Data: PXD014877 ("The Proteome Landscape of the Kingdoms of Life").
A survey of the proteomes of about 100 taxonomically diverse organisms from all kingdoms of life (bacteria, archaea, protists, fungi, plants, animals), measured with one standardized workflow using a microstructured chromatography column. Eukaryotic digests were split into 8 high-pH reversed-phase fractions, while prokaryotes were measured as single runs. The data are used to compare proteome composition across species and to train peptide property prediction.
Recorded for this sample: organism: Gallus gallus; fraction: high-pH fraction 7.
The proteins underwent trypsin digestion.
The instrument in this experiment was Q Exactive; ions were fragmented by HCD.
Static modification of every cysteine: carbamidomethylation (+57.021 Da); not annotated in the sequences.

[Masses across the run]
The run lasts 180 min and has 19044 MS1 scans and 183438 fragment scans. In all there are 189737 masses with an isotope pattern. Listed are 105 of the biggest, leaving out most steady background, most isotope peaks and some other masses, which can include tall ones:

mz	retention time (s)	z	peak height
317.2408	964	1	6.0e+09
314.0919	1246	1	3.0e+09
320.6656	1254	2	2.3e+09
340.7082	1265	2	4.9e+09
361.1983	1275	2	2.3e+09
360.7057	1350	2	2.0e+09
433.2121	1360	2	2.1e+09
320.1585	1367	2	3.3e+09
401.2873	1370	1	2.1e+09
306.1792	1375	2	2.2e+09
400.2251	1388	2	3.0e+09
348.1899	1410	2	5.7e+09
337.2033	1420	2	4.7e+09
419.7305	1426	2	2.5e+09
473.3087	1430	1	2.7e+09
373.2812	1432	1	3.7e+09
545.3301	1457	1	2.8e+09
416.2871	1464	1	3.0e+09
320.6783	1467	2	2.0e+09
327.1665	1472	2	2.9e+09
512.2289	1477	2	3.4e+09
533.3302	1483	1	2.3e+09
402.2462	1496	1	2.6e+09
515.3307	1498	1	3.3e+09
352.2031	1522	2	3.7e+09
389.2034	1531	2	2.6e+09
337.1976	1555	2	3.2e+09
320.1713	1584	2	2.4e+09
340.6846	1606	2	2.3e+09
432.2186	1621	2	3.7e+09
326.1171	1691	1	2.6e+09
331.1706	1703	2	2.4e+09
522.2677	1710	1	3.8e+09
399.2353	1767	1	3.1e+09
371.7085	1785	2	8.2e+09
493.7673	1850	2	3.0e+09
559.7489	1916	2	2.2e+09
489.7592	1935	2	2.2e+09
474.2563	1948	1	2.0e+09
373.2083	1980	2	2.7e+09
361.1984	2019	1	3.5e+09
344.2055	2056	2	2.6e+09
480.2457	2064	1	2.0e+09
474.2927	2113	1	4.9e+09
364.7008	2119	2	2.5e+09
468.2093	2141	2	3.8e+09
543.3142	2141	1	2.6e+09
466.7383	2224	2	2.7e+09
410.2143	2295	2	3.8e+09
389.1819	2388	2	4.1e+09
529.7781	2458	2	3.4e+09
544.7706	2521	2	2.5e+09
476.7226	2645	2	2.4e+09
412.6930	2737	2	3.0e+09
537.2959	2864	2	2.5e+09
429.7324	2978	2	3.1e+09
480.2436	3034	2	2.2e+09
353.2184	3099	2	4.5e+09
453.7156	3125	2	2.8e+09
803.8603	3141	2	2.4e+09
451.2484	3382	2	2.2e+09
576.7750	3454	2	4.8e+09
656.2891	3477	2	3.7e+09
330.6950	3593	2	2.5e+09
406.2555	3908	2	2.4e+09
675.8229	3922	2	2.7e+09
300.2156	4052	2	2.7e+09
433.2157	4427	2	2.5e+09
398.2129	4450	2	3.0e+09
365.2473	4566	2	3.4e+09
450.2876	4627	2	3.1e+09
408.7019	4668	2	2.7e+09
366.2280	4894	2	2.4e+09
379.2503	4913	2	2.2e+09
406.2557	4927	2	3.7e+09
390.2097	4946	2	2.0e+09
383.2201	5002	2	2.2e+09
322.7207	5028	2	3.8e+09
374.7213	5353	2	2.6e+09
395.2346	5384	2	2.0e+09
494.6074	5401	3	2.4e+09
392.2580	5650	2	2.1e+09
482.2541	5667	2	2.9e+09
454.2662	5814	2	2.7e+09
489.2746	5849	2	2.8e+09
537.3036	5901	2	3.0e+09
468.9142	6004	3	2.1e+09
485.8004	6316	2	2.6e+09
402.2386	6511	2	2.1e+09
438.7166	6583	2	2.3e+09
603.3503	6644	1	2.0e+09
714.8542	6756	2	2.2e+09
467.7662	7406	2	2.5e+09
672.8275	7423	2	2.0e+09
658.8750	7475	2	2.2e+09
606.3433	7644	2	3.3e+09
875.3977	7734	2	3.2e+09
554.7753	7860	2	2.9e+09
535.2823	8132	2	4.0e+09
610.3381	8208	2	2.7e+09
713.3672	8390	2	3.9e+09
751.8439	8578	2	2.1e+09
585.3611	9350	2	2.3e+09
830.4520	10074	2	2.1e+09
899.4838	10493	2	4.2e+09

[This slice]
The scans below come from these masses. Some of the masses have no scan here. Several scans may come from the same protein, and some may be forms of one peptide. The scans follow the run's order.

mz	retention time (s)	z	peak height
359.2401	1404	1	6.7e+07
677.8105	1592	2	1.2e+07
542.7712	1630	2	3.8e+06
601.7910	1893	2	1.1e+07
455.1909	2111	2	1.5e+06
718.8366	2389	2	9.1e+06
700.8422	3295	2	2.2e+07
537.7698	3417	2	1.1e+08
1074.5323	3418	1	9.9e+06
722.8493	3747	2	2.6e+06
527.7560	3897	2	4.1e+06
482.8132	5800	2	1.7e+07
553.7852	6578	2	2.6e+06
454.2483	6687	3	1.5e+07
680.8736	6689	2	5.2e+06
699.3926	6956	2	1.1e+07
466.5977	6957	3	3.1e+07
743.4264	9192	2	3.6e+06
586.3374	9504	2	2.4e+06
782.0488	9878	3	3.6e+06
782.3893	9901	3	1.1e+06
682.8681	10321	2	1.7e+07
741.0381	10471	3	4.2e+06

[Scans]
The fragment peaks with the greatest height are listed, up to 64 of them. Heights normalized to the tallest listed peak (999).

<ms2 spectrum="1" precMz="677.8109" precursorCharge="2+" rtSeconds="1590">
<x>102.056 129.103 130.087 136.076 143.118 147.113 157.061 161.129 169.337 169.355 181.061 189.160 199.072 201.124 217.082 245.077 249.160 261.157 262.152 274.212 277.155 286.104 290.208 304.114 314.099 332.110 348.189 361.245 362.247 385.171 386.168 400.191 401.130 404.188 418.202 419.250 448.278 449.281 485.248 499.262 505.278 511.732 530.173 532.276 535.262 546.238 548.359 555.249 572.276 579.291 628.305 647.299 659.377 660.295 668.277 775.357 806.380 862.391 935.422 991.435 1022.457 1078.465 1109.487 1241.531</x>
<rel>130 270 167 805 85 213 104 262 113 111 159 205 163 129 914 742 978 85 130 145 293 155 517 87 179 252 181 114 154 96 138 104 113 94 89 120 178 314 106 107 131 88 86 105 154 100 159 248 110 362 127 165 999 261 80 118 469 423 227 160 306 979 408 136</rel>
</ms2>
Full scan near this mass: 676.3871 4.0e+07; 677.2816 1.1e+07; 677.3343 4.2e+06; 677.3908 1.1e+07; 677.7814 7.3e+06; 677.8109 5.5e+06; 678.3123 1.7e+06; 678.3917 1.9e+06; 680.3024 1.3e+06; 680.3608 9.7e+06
Top candidate: LYSESQDEQQK, probability 99%
Protein: Golgin B1 (GOLGB1, A0A8V0XQ47)
Labelled peaks: 147.113 [y1], 532.276 [y4], 647.299 [y5], 775.357 [y6], 862.391 [y7], 991.435 [y8], 1078.465 [y9], 1241.531 [y10], 277.155 [b2], 129.103 [y1-H2O], 130.087 [y1-NH3], 249.160 [a2], 286.104 [internal SES-H2O], 304.114 [internal SES], 386.168 [internal EQQ], 102.056 [immonium E], 136.076 [immonium Y]
Probably mixed in: DESSEFSSHSNK, 2+, precursor 677.28. Ions: 245.077 [b2], 261.157 [y2], 332.110 [b3], 348.189 [y3], 485.248 [y4], 572.276 [y5], 806.380 [y7], 935.422 [y8], 1022.457 [y9], 1109.487 [y10]

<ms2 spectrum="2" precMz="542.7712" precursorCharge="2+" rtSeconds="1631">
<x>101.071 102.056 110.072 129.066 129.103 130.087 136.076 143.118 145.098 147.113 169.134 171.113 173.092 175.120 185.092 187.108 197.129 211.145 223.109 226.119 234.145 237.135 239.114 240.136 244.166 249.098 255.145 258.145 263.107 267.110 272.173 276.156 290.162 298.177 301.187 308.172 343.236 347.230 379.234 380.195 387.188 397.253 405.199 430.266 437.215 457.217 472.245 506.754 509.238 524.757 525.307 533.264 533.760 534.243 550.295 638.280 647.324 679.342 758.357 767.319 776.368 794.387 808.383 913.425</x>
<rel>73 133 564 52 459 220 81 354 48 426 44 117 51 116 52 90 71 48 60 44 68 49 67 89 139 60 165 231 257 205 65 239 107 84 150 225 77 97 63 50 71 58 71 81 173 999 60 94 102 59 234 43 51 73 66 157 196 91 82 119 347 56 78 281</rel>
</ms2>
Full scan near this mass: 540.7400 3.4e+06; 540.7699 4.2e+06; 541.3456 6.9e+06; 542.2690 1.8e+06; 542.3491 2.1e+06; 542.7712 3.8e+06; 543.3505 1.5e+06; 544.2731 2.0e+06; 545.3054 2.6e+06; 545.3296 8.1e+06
Top candidate: AVHELEEEK as its M+1 isotope, probability 99%
Protein: Golgin B1 (GOLGB1, A0A8V0XQ47)
Labelled peaks: 147.113 [y1], 276.156 [y2], 405.199 [y3], 534.243 [y4], 647.324 [y5], 776.368 [y6], 913.425 [y7], 457.217 [y7^2], 506.754 [y8^2], 171.113 [b2], 308.172 [b3], 437.215 [b4], 550.295 [b5], 679.342 [b6], 808.383 [b7], 129.103 [y1-H2O], 130.087 [y1-NH3], 258.145 [y2-H2O], 387.188 [y3-H2O], 758.357 [y6-H2O], 290.162 [b3-H2O], 143.118 [a2], 533.264 [precursor-H2O^2], 533.760 [precursor-NH3^2], 237.135 [internal VH], 239.114 [internal HE-CO], 249.098 [internal HE-H2O], 267.110 [internal HE], 380.195 [internal HEL], 509.238 [internal HELE], 102.056 [immonium E], 110.072 [immonium H]

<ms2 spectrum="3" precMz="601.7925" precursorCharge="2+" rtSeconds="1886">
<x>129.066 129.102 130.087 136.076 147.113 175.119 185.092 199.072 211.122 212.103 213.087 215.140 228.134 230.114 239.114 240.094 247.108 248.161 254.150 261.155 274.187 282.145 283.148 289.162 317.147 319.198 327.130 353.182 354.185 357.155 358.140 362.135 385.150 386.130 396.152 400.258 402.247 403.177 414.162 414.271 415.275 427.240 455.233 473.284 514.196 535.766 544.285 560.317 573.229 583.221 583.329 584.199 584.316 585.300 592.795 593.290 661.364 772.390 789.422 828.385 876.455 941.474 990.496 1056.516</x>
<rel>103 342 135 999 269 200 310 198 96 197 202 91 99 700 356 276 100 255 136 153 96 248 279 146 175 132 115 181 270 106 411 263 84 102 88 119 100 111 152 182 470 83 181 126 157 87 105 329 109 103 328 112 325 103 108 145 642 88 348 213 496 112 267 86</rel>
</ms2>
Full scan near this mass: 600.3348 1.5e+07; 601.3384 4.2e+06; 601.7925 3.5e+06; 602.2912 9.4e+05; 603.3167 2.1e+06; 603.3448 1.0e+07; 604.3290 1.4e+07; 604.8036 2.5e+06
Top candidate: DPNSQTSAINR, probability 99%
Protein: Golgin B1 (GOLGB1, A0A8V0XQ47)
Labelled peaks: 175.119 [y1], 289.162 [y2], 402.247 [y3], 473.284 [y4], 560.317 [y5], 661.364 [y6], 789.422 [y7], 876.455 [y8], 990.496 [y9], 544.285 [y10^2], 213.087 [b2], 327.130 [b3], 414.162 [b4], 772.390 [y7-NH3], 535.766 [y10-NH3^2], 396.152 [b4-H2O], 185.092 [a2], 592.795 [precursor-H2O^2], 317.147 [internal SQT]

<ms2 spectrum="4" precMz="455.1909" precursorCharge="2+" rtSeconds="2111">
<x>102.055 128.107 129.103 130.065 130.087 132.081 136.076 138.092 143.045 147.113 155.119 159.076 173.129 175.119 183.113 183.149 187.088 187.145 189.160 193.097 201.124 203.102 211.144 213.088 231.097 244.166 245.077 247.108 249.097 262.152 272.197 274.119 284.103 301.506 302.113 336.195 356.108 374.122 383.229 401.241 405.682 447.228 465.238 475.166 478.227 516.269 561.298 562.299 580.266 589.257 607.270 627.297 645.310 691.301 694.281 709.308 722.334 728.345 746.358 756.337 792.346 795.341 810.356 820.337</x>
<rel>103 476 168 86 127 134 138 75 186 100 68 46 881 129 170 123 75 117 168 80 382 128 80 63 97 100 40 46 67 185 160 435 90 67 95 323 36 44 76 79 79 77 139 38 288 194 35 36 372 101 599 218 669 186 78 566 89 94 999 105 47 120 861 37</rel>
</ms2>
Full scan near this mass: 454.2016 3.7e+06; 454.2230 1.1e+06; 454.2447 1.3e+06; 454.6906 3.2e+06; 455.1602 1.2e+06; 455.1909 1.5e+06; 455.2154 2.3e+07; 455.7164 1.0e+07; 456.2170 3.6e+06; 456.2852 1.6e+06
Top candidate: DWESESR as its M+1 isotope, probability 95%
Protein: Golgin B1 (GOLGB1, A0A8V0XQ47)
Labelled peaks: 175.119 [y1], 262.152 [y2], 478.227 [y4], 607.270 [y5], 302.113 [b2], 589.257 [y5-H2O], 284.103 [b2-H2O], 274.119 [a2], 102.055 [immonium E]

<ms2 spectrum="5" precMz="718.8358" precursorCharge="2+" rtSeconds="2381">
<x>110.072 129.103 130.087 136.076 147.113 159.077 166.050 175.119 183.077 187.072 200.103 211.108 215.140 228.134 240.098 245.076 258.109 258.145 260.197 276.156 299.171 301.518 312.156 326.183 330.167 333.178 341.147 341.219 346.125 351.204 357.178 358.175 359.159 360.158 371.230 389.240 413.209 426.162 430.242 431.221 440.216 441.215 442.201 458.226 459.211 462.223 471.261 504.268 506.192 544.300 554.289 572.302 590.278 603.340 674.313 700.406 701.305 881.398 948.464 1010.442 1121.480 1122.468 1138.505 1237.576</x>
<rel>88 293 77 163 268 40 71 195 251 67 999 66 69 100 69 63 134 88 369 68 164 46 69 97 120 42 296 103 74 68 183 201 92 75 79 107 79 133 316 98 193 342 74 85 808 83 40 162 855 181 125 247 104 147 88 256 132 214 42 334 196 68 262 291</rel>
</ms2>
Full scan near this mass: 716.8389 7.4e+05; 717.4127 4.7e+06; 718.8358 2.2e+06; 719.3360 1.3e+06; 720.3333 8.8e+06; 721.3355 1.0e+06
Top candidate: AQVQEYQQEADK, probability 99%
Protein: Golgin B1 (GOLGB1, A0A8V0XQ47)
Labelled peaks: 147.113 [y1], 333.178 [y3], 462.223 [y4], 590.278 [y5], 881.398 [y7], 1010.442 [y8], 1138.505 [y9], 1237.576 [y10], 200.103 [b2], 299.171 [b3], 129.103 [y1-H2O], 130.087 [y1-NH3], 701.305 [y6-NH3], 1121.480 [y9-NH3], 674.313 [y11-H2O^2], 183.077 [b2-NH3], 357.178 [internal VQE], 136.076 [immonium Y]

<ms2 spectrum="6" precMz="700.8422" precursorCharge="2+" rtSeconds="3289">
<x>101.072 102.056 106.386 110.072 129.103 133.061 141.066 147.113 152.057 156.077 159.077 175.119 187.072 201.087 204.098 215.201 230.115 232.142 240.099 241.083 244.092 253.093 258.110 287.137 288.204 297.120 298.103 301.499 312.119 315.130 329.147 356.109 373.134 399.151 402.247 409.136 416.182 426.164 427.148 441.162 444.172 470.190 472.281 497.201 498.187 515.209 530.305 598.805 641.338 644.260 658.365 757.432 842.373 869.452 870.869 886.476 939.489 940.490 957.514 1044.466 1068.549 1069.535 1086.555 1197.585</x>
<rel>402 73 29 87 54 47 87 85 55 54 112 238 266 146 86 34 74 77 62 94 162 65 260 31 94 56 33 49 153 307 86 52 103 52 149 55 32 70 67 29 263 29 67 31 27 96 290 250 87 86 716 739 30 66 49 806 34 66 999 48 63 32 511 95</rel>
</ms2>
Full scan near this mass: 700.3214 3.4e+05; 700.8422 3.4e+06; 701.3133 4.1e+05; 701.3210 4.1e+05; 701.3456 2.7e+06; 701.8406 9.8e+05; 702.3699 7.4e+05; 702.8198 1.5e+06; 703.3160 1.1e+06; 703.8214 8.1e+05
Top candidate: ADQEAEVQQNLR, probability 99%
Protein: Golgin B1 (GOLGB1, A0A8V0XQ47)
Labelled peaks: 175.119 [y1], 288.204 [y2], 402.247 [y3], 530.305 [y4], 658.365 [y5], 757.432 [y6], 886.476 [y7], 957.514 [y8], 1086.555 [y9], 187.072 [b2], 315.130 [b3], 444.172 [b4], 515.209 [b5], 641.338 [y5-NH3], 869.452 [y7-NH3], 940.490 [y8-NH3], 1068.549 [y9-H2O], 1069.535 [y9-NH3], 1197.585 [y10-NH3], 598.805 [y10-H2O^2], 297.120 [b3-H2O], 298.103 [b3-NH3], 426.164 [b4-H2O], 427.148 [b4-NH3], 497.201 [b5-H2O], 498.187 [b5-NH3], 159.077 [a2], 287.137 [a3], 201.087 [internal EA], 230.115 [internal QE-CO], 240.099 [internal QE-H2O], 244.092 [internal DQ], 258.110 [internal QE], 329.147 [internal QEA], 373.134 [internal DQE], 101.072 [immonium Q], 102.056 [immonium E]

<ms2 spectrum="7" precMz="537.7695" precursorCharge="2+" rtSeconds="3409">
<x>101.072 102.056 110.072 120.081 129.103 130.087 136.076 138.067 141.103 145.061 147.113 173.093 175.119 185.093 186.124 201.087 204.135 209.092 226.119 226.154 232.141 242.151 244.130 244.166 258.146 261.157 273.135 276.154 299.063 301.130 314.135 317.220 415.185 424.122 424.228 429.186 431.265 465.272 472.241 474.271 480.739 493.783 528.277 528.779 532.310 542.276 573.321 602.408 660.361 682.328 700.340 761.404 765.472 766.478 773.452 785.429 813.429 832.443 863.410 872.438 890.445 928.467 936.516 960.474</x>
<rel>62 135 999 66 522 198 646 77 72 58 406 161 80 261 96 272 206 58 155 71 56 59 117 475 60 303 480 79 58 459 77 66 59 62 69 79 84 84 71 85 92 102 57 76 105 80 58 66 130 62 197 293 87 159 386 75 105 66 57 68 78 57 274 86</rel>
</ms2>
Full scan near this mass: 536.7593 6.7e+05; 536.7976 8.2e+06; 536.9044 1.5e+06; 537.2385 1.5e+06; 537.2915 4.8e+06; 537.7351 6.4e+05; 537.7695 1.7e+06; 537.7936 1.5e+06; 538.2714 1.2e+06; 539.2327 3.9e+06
Top candidate: (ac)-AAETSTEVPK, probability 99%
Protein: ADP-sugar pyrophosphatase (NUDT5, A0A8V0XJL0)
Labelled peaks: 147.113 [y1], 244.166 [y2], 573.321 [y5], 660.361 [y6], 761.404 [y7], 890.445 [y8], 185.093 [b2], 314.135 [b3], 415.185 [b4], 129.103 [y1-H2O], 130.087 [y1-NH3], 226.154 [y2-H2O], 872.438 [y8-H2O], 472.241 [y9-H2O^2], 102.056 [immonium E]
Probably mixed in: HYGALTGLNK, 2+, precursor 537.29. Ions: 261.157 [y2], 301.130 [b2], 429.186 [b4], 431.265 [y4], 532.310 [y5], 542.276 [b5], 700.340 [b7], 773.452 [y8], 813.429 [b8], 936.516 [y9]

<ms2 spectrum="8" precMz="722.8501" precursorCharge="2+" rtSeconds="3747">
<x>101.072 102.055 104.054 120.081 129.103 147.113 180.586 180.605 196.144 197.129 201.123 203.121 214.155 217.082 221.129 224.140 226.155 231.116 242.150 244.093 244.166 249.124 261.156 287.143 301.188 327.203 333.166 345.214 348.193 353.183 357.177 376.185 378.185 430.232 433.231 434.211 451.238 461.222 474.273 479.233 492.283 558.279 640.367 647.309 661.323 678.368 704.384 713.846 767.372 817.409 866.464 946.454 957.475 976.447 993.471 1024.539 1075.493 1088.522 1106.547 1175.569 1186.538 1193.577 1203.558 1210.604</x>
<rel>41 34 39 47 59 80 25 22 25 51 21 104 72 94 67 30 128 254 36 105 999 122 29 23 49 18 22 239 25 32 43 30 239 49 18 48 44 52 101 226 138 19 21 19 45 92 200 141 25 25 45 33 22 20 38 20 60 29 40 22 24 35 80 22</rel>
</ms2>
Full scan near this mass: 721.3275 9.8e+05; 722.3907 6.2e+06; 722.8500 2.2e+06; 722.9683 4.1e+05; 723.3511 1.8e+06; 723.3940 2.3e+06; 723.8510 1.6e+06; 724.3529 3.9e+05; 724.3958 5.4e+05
Top candidate: DQIIQEAAAEN(deam)NK, probability 40%; or DQIIQEAAAENN(deam)K, probability 5%
Same sequence; the site is what is uncertain.
Protein: Golgin B1 (GOLGB1, A0A8V0XQ47), if the peptide is right
Labelled peaks for the leading candidate: 147.113 [y1], 261.156 [y2], 376.185 [y3], 647.309 [y6], 1088.522 [y10], 244.093 [b2], 357.177 [b3], 129.103 [y1-H2O], 713.846 [precursor-H2O^2], 101.072 [immonium Q], 102.055 [immonium E]

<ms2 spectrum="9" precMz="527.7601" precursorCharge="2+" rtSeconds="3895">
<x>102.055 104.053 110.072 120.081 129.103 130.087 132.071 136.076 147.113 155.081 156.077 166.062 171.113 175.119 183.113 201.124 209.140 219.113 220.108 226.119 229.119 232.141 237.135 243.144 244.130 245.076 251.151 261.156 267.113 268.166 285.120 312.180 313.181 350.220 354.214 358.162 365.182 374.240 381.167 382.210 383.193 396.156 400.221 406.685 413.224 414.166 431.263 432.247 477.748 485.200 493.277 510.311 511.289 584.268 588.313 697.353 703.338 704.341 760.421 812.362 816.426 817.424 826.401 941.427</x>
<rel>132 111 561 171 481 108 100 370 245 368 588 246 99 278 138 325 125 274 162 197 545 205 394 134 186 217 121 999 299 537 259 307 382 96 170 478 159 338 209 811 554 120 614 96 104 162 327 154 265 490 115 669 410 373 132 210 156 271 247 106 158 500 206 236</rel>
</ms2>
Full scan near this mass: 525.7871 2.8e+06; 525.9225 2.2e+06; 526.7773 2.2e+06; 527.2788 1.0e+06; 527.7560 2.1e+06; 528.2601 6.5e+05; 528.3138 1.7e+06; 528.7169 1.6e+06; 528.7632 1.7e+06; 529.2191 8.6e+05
Top candidate: IDELVAEEH, probability 90%
Protein: ADP-sugar pyrophosphatase (NUDT5, A0A8V0XJL0)
Labelled peaks: 156.077 [y1], 285.120 [y2], 414.166 [y3], 485.200 [y4], 584.268 [y5], 697.353 [y6], 826.401 [y7], 941.427 [y8], 229.119 [b2], 358.162 [b3], 267.113 [y2-H2O], 396.156 [y3-H2O], 201.124 [a2], 102.055 [immonium E], 110.072 [immonium H]

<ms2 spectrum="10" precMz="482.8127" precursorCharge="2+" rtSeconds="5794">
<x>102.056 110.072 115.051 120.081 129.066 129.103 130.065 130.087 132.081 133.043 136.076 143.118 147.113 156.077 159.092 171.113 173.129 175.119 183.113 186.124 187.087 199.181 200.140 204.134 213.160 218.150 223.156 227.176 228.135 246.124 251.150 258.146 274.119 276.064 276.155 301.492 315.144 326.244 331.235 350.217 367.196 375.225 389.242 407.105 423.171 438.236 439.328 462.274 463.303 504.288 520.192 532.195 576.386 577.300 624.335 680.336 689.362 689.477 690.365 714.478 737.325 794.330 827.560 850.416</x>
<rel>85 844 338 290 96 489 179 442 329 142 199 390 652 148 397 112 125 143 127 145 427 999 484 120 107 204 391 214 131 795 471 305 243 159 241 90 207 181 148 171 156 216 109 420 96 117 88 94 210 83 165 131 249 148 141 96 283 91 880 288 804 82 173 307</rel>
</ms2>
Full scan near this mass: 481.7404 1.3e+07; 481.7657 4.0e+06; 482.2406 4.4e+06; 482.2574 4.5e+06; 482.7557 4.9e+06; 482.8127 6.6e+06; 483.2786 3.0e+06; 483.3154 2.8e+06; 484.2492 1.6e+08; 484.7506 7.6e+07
Top candidate: HLVIILEK, probability 95%
Protein: Golgin B1 (GOLGB1, A0A8V0XQ47)
Labelled peaks: 147.113 [y1], 276.155 [y2], 389.242 [y3], 714.478 [y6], 827.560 [y7], 251.150 [b2], 350.217 [b3], 463.303 [b4], 576.386 [b5], 689.477 [b6], 129.103 [y1-H2O], 130.087 [y1-NH3], 258.146 [y2-H2O], 223.156 [a2], 326.244 [internal LVI], 439.328 [internal LVII], 102.056 [immonium E], 110.072 [immonium H]

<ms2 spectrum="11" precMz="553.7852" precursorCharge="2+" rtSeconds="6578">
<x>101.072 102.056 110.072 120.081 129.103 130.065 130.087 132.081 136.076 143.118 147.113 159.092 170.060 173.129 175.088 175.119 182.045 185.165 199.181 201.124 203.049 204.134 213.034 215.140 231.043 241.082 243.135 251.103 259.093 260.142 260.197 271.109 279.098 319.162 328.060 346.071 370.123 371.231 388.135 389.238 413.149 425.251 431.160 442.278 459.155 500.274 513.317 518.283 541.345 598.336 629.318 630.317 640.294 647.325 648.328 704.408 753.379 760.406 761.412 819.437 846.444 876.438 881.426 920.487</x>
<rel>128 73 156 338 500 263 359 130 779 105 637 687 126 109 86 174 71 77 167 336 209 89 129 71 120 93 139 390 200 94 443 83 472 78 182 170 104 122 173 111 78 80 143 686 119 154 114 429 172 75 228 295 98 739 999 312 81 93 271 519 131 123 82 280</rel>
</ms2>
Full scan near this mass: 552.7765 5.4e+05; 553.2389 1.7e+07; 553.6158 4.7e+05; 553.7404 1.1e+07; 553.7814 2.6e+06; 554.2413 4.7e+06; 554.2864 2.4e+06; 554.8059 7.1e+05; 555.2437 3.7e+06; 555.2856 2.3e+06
Top candidate: WTDYVPLGR, probability 99%
Protein: RNA/RNP complex-1-interacting phosphatase (STAMBP, A0A8V0ZF72)
Labelled peaks: 175.119 [y1], 442.278 [y4], 541.345 [y5], 704.408 [y6], 819.437 [y7], 920.487 [y8], 425.251 [y4-NH3], 260.142 [a2], 136.076 [immonium Y], 159.092 [immonium W]

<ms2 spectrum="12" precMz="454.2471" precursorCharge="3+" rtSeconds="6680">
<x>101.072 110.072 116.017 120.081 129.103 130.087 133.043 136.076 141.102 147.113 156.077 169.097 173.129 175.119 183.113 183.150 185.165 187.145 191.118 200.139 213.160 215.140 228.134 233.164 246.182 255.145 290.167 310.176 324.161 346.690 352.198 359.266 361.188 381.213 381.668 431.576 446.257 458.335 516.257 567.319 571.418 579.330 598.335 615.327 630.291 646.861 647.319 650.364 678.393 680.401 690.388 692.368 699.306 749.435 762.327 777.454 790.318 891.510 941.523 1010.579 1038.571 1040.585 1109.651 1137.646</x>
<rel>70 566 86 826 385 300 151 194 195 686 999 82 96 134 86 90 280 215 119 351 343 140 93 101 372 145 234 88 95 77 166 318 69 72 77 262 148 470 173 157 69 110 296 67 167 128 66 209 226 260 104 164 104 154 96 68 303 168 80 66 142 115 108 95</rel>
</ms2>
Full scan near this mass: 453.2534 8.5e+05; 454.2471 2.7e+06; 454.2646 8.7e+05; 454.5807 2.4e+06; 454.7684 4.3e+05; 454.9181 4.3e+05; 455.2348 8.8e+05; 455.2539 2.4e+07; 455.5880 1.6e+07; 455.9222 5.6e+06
Top candidate: TLHYDCIVLVK, probability 99%
Protein: ADP-sugar pyrophosphatase (NUDT5, A0A8V0XJL0)
Labelled peaks: 147.113 [y1], 246.182 [y2], 359.266 [y3], 458.335 [y4], 571.418 [y5], 215.140 [b2], 352.198 [b3], 630.291 [b5], 790.318 [b6], 129.103 [y1-H2O], 130.087 [y1-NH3], 187.145 [a2], 762.327 [a6], 110.072 [immonium H], 133.043 [immonium C(cam)], 136.076 [immonium Y]

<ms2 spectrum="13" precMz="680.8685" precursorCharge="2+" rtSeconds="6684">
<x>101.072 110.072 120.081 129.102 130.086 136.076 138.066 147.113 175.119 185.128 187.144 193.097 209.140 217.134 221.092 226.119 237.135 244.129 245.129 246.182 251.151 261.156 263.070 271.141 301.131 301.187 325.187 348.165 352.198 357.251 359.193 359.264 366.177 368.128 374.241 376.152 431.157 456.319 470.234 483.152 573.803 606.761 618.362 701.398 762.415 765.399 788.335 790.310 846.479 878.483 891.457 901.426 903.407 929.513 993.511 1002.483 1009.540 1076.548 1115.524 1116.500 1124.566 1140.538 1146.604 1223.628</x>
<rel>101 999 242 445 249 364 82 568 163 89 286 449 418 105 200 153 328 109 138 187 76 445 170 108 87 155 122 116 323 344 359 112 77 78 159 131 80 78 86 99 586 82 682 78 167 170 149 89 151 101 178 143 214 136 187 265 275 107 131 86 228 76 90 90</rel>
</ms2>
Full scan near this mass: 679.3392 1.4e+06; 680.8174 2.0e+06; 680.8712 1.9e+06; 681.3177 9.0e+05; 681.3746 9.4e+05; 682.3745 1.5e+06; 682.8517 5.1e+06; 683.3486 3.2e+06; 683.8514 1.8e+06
The same neutral mass as scan 12, in a different charge state and at about the same time. Shared peaks include scan 12's b3, b6, y1, y2 and y3.
Top candidate: TLHYDCIVLVK, probability 90%; or TLHYECVVLVK, probability 5%
More than one sequence is compatible with the scan.
Protein: ADP-sugar pyrophosphatase (NUDT5, A0A8V0XJL0)
Labelled peaks for the leading candidate: 147.113 [y1], 246.182 [y2], 359.264 [y3], 846.479 [y7], 1009.540 [y8], 1146.604 [y9], 573.803 [y9^2], 352.198 [b3], 790.310 [b6], 903.407 [b7], 1002.483 [b8], 129.102 [y1-H2O], 130.086 [y1-NH3], 187.144 [a2], 110.072 [immonium H], 136.076 [immonium Y]
Probably mixed in: GYM(ox)DLM(ox)PFINK, 2+, precursor 680.82. Ions: 221.092 [b2], 261.156 [y2], 368.128 [b3], 374.241 [y3], 483.152 [b4], 618.362 [y5], 765.399 [y6], 878.483 [y7], 993.511 [y8], 1140.538 [y9]

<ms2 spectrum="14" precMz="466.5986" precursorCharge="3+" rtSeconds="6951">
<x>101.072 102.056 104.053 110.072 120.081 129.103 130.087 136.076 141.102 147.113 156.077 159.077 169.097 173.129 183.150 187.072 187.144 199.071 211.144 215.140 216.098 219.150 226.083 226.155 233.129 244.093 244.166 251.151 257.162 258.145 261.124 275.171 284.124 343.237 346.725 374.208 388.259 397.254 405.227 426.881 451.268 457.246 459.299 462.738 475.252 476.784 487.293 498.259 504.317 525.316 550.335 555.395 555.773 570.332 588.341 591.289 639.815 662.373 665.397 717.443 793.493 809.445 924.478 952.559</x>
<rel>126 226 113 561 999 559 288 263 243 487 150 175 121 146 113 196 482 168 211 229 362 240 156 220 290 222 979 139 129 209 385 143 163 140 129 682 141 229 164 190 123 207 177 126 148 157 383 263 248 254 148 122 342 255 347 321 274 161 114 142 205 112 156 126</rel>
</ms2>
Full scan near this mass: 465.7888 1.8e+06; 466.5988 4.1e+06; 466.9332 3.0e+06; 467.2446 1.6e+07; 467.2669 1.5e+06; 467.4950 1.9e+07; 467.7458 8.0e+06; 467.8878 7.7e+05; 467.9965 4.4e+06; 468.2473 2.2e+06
Top candidate: NEFTITHVIVPK, probability 99%
Protein: RNA/RNP complex-1-interacting phosphatase (STAMBP, A0A8V0ZF72)
Labelled peaks: 147.113 [y1], 244.166 [y2], 343.237 [y3], 555.395 [y5], 346.725 [y6^2], 793.493 [y7], 397.254 [y7^2], 504.317 [y9^2], 244.093 [b2], 129.103 [y1-H2O], 130.087 [y1-NH3], 226.155 [y2-H2O], 226.083 [b2-H2O], 462.738 [b8-H2O^2], 216.098 [a2], 451.268 [internal ITHV], 102.056 [immonium E], 110.072 [immonium H], 120.081 [immonium F]
Probably mixed in: LPYLTPADADFHHLQK, 4+, precursor 467.24. Ions: 211.144 [b2], 275.171 [y2], 374.208 [b3], 388.259 [y3], 487.293 [b4], 525.316 [y4], 588.341 [b5], 662.373 [y5], 809.445 [y6]

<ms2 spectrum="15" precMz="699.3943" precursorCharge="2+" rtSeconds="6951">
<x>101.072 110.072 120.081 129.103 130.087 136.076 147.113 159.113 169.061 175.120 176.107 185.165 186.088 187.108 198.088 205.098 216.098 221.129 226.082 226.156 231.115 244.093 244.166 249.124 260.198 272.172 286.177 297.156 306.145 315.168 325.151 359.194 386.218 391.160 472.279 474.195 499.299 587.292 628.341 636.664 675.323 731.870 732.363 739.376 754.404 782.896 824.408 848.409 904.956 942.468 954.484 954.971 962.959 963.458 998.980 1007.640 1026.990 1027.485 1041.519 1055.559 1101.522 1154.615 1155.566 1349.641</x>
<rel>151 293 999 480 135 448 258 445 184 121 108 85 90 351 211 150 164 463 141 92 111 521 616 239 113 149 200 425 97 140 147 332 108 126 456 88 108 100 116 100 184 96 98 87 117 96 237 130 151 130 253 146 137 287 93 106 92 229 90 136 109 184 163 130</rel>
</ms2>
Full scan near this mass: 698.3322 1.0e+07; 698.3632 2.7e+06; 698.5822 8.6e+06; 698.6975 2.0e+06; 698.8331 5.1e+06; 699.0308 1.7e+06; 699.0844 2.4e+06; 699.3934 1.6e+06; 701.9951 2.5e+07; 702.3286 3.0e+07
Same neutral mass as scan 14, in a different charge state and at about the same time. The peaks in common include scan 14's b2, y1 and y2.
Top candidate: NEFTITHVIVPK, probability 99%
Protein: RNA/RNP complex-1-interacting phosphatase (STAMBP, A0A8V0ZF72)
Labelled peaks: 147.113 [y1], 244.166 [y2], 1007.640 [y9], 244.093 [b2], 391.160 [b3], 942.468 [b8], 1055.559 [b9], 1154.615 [b10], 129.103 [y1-H2O], 130.087 [y1-NH3], 226.156 [y2-H2O], 226.082 [b2-H2O], 474.195 [b4-H2O], 587.292 [b5-H2O], 216.098 [a2], 110.072 [immonium H], 120.081 [immonium F]

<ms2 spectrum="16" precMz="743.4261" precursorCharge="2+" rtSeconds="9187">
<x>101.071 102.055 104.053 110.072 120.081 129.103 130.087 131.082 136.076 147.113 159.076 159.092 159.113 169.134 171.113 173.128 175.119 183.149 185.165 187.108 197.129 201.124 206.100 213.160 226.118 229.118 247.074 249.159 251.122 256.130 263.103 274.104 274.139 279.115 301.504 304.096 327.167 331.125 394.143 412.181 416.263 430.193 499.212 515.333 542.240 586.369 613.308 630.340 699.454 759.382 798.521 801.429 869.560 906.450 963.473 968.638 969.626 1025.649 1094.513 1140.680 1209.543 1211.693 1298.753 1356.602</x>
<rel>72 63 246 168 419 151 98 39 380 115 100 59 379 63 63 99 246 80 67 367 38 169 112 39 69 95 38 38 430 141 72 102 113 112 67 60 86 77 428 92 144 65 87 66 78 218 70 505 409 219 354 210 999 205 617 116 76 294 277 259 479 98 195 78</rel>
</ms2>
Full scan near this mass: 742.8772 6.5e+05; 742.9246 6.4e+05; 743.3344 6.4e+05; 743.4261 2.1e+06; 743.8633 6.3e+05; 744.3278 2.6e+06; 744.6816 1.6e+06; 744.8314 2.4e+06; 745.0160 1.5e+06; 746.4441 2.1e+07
Top candidate: SVSADGVAVIAVLQR as its M+1 isotope, probability 99%
Protein: ADP-sugar pyrophosphatase (NUDT5, A0A8V0XJL0)
Labelled peaks: 175.119 [y1], 416.263 [y3], 515.333 [y4], 586.369 [y5], 699.454 [y6], 798.521 [y7], 869.560 [y8], 968.638 [y9], 1025.649 [y10], 1140.680 [y11], 1298.753 [y13], 187.108 [b2], 274.139 [b3], 256.130 [b3-H2O], 327.167 [b4-H2O], 499.212 [b6-H2O], 159.113 [a2], 274.104 [internal SAD], 331.125 [internal SADG], 101.071 [immonium Q]

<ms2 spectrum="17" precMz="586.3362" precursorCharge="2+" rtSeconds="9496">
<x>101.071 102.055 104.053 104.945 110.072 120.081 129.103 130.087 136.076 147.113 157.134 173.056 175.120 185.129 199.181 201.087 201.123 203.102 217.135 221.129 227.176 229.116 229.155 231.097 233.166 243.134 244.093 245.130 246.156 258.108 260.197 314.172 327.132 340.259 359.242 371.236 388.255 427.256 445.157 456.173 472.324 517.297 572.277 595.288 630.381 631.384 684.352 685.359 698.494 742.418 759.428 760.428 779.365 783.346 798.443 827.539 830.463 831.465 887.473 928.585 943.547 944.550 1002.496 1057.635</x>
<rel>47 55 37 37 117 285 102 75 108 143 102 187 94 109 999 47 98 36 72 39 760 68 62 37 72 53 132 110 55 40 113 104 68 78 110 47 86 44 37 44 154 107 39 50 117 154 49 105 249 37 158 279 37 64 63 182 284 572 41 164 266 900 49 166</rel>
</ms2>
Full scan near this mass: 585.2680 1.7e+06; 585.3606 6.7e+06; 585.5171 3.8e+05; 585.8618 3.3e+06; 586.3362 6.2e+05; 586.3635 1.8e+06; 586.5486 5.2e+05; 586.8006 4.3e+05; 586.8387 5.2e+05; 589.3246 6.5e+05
Top candidate: DGATELLLLAR, probability 99%
Protein: Low-density lipoprotein receptor-related protein 6 (LRP6, O75581, Homo sapiens)
Labelled peaks: 175.120 [y1], 246.156 [y2], 359.242 [y3], 472.324 [y4], 698.494 [y6], 827.539 [y7], 928.585 [y8], 173.056 [b2], 244.093 [b3], 327.132 [b4-H2O], 456.173 [b5-H2O], 102.055 [immonium E]

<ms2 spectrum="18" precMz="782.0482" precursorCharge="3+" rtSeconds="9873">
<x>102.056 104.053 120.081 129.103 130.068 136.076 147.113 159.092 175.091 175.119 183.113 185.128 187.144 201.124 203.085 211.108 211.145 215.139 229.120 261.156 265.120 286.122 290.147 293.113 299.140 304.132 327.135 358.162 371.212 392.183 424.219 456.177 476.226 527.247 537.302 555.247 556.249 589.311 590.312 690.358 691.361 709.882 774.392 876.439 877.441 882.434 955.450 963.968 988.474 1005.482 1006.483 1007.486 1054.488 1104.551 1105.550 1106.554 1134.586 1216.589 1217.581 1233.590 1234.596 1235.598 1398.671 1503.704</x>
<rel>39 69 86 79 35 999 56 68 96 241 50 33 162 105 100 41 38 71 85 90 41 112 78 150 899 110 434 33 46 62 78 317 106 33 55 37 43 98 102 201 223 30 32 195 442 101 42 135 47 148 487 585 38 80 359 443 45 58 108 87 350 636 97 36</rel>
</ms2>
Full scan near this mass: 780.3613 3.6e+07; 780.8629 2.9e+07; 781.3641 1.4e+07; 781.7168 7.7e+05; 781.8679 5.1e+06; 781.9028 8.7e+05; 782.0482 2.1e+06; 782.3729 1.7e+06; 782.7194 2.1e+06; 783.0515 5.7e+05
Top candidate: MATIYSEEGNIEHAFILYNK as its M+1 isotope, probability 99%
Protein: RNA/RNP complex-1-interacting phosphatase (STAMBP, A0A8V0ZF72)
Labelled peaks: 147.113 [y1], 261.156 [y2], 424.219 [y3], 537.302 [y4], 1134.586 [y9], 709.882 [y12^2], 774.392 [y13^2], 882.434 [y15^2], 963.968 [y16^2], 1106.554 [y19^2], 203.085 [b2], 304.132 [b3], 129.103 [y1-H2O], 955.450 [y16-NH3^2], 286.122 [b3-H2O], 175.091 [a2], 102.056 [immonium E], 104.053 [immonium M], 120.081 [immonium F], 136.076 [immonium Y]

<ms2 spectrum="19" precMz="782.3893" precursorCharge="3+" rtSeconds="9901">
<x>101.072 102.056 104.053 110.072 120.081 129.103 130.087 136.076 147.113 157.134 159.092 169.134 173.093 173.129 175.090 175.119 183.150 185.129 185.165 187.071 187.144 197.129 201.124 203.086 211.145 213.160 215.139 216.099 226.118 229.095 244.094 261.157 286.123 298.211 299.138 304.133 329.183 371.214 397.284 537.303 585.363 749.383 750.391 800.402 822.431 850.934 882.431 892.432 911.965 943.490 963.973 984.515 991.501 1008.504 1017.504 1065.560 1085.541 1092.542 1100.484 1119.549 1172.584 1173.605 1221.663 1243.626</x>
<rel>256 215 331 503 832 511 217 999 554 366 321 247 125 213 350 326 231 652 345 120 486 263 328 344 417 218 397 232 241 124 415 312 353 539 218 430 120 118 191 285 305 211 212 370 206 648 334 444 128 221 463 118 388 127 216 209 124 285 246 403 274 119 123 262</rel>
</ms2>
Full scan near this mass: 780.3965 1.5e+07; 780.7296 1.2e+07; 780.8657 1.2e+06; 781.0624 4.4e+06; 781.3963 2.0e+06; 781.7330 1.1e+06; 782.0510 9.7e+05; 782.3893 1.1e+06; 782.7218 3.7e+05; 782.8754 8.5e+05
Top candidate: MATIYSEEGNIEHAFILYNK as its M+2 isotope, probability 85%
Protein: RNA/RNP complex-1-interacting phosphatase (STAMBP, A0A8V0ZF72)
Labelled peaks: 147.113 [y1], 261.157 [y2], 537.303 [y4], 882.431 [y15^2], 963.973 [y16^2], 203.086 [b2], 304.133 [b3], 129.103 [y1-H2O], 130.087 [y1-NH3], 286.123 [b3-H2O], 175.090 [a2], 102.056 [immonium E], 104.053 [immonium M], 110.072 [immonium H], 120.081 [immonium F], 136.076 [immonium Y]

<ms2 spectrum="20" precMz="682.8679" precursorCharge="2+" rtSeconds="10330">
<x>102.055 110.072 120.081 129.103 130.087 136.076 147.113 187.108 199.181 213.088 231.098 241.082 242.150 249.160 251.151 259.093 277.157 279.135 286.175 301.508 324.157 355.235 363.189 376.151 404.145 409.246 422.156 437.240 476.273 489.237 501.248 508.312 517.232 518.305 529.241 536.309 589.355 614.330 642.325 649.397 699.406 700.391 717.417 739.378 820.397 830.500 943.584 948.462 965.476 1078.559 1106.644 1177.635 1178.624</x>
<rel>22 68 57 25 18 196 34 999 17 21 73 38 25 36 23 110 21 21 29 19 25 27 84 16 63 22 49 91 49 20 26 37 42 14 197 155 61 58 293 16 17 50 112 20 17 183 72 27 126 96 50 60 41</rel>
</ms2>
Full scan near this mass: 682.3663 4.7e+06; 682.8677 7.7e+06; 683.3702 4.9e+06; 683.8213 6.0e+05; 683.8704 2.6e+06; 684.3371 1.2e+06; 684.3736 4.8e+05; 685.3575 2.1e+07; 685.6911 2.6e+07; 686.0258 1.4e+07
Top candidate: EEYLIQLLSEK, probability 99%
Protein: Golgin B1 (GOLGB1, A0A8V0XQ47)
Labelled peaks: 147.113 [y1], 363.189 [y3], 476.273 [y4], 589.355 [y5], 717.417 [y6], 830.500 [y7], 943.584 [y8], 1106.644 [y9], 259.093 [b2], 422.156 [b3], 129.103 [y1-H2O], 130.087 [y1-NH3], 286.175 [y5-H2O^2], 699.406 [y6-H2O], 700.391 [y6-NH3], 241.082 [b2-H2O], 404.145 [b3-H2O], 517.232 [b4-H2O], 102.055 [a1], 231.098 [a2], 355.235 [internal LIQ], 136.076 [immonium Y]

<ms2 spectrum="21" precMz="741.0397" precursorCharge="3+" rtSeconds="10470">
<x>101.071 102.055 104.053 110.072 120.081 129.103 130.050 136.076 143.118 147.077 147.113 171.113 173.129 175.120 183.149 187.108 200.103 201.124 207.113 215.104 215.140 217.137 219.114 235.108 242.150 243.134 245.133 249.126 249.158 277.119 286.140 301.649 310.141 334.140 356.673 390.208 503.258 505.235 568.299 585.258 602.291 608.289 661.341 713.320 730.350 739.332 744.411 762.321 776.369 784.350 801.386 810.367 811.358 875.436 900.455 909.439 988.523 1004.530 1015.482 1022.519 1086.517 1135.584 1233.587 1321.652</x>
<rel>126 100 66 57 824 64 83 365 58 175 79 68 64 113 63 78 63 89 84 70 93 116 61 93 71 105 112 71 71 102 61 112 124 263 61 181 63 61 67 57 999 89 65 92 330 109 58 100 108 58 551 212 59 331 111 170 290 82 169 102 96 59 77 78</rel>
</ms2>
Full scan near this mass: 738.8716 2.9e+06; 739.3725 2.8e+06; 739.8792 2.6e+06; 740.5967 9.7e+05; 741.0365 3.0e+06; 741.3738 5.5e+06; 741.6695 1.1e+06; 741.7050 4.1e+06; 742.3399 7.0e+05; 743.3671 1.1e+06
Top candidate: MLIGM(ox)VDVIFADVAQPDQSR, probability 95%
Protein: RNA 2'-O-methyltransferase FBLL1 (Fbll1, Q80WS3, Mus musculus)
Labelled peaks: 175.120 [y1], 390.208 [y3], 505.235 [y4], 602.291 [y5], 301.649 [y5^2], 730.350 [y6], 801.386 [y7], 900.455 [y8], 1015.482 [y9], 1086.517 [y10], 1233.587 [y11], 245.133 [b2], 661.341 [b6], 776.369 [b7], 875.436 [b8], 988.523 [b9], 1135.584 [b10], 1321.652 [b12], 585.258 [y5-NH3], 713.320 [y6-NH3], 356.673 [y6-H2O^2], 608.289 [y11-H2O^2], 217.137 [a2], 143.118 [internal IG-CO], 171.113 [internal IG], 187.108 [internal VD-CO], 200.103 [internal AQ], 215.104 [internal VD], 219.114 [internal FA], 286.140 [internal ADV], 334.140 [internal FAD], 101.071 [immonium Q], 104.053 [immonium M], 120.081 [immonium F]

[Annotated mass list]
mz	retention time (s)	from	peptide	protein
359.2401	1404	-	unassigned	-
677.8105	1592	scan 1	LYSESQDEQQK	GOLGB1
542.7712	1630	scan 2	AVHELEEEK as its M+1 isotope	GOLGB1
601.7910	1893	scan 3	DPNSQTSAINR	GOLGB1
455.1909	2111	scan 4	DWESESR as its M+1 isotope	GOLGB1
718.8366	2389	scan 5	AQVQEYQQEADK	GOLGB1
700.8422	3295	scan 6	ADQEAEVQQNLR	GOLGB1
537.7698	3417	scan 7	(ac)-AAETSTEVPK	NUDT5
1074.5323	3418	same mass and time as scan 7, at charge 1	(ac)-AAETSTEVPK	NUDT5
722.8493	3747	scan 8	DQIIQEAAAEN(deam)NK (only a guess)	GOLGB1, if the peptide is right
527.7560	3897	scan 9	IDELVAEEH	NUDT5
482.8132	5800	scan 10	HLVIILEK	GOLGB1
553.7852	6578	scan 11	WTDYVPLGR	STAMBP
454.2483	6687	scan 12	TLHYDCIVLVK	NUDT5
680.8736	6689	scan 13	TLHYDCIVLVK	NUDT5
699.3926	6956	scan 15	NEFTITHVIVPK	STAMBP
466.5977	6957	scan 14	NEFTITHVIVPK	STAMBP
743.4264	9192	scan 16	SVSADGVAVIAVLQR as its M+1 isotope	NUDT5
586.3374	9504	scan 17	DGATELLLLAR	LRP6
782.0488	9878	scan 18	MATIYSEEGNIEHAFILYNK as its M+1 isotope	STAMBP
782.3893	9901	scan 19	MATIYSEEGNIEHAFILYNK as its M+2 isotope	STAMBP
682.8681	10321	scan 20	EEYLIQLLSEK	GOLGB1
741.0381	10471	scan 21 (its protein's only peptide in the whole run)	MLIGM(ox)VDVIFADVAQPDQSR	Fbll1 (rests on one peptide)

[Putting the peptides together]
- Scans 1, 2, 3, 4, 5, 6, 10 and 20: 8 peptides of Golgin B1 (GOLGB1, A0A8V0XQ47). These scans cover residues 220-231, 534-544, 998-1008, 1867-1875, 2165-2171, 2201-2211, 2389-2396 and 2834-2845 of its 3176 residues. Scan 8 may belong here too.
- Scans 7, 9, 12, 13 and 16: 4 peptides of ADP-sugar pyrophosphatase (NUDT5, A0A8V0XJL0). These scans cover residues 2-11, 57-82 and 183-191 of its 220 residues.
- Scans 11, 14, 15, 18 and 19: 3 peptides of RNA/RNP complex-1-interacting phosphatase (STAMBP, A0A8V0ZF72). These scans cover residues 13-21, 367-386 and 616-627 of its 748 residues.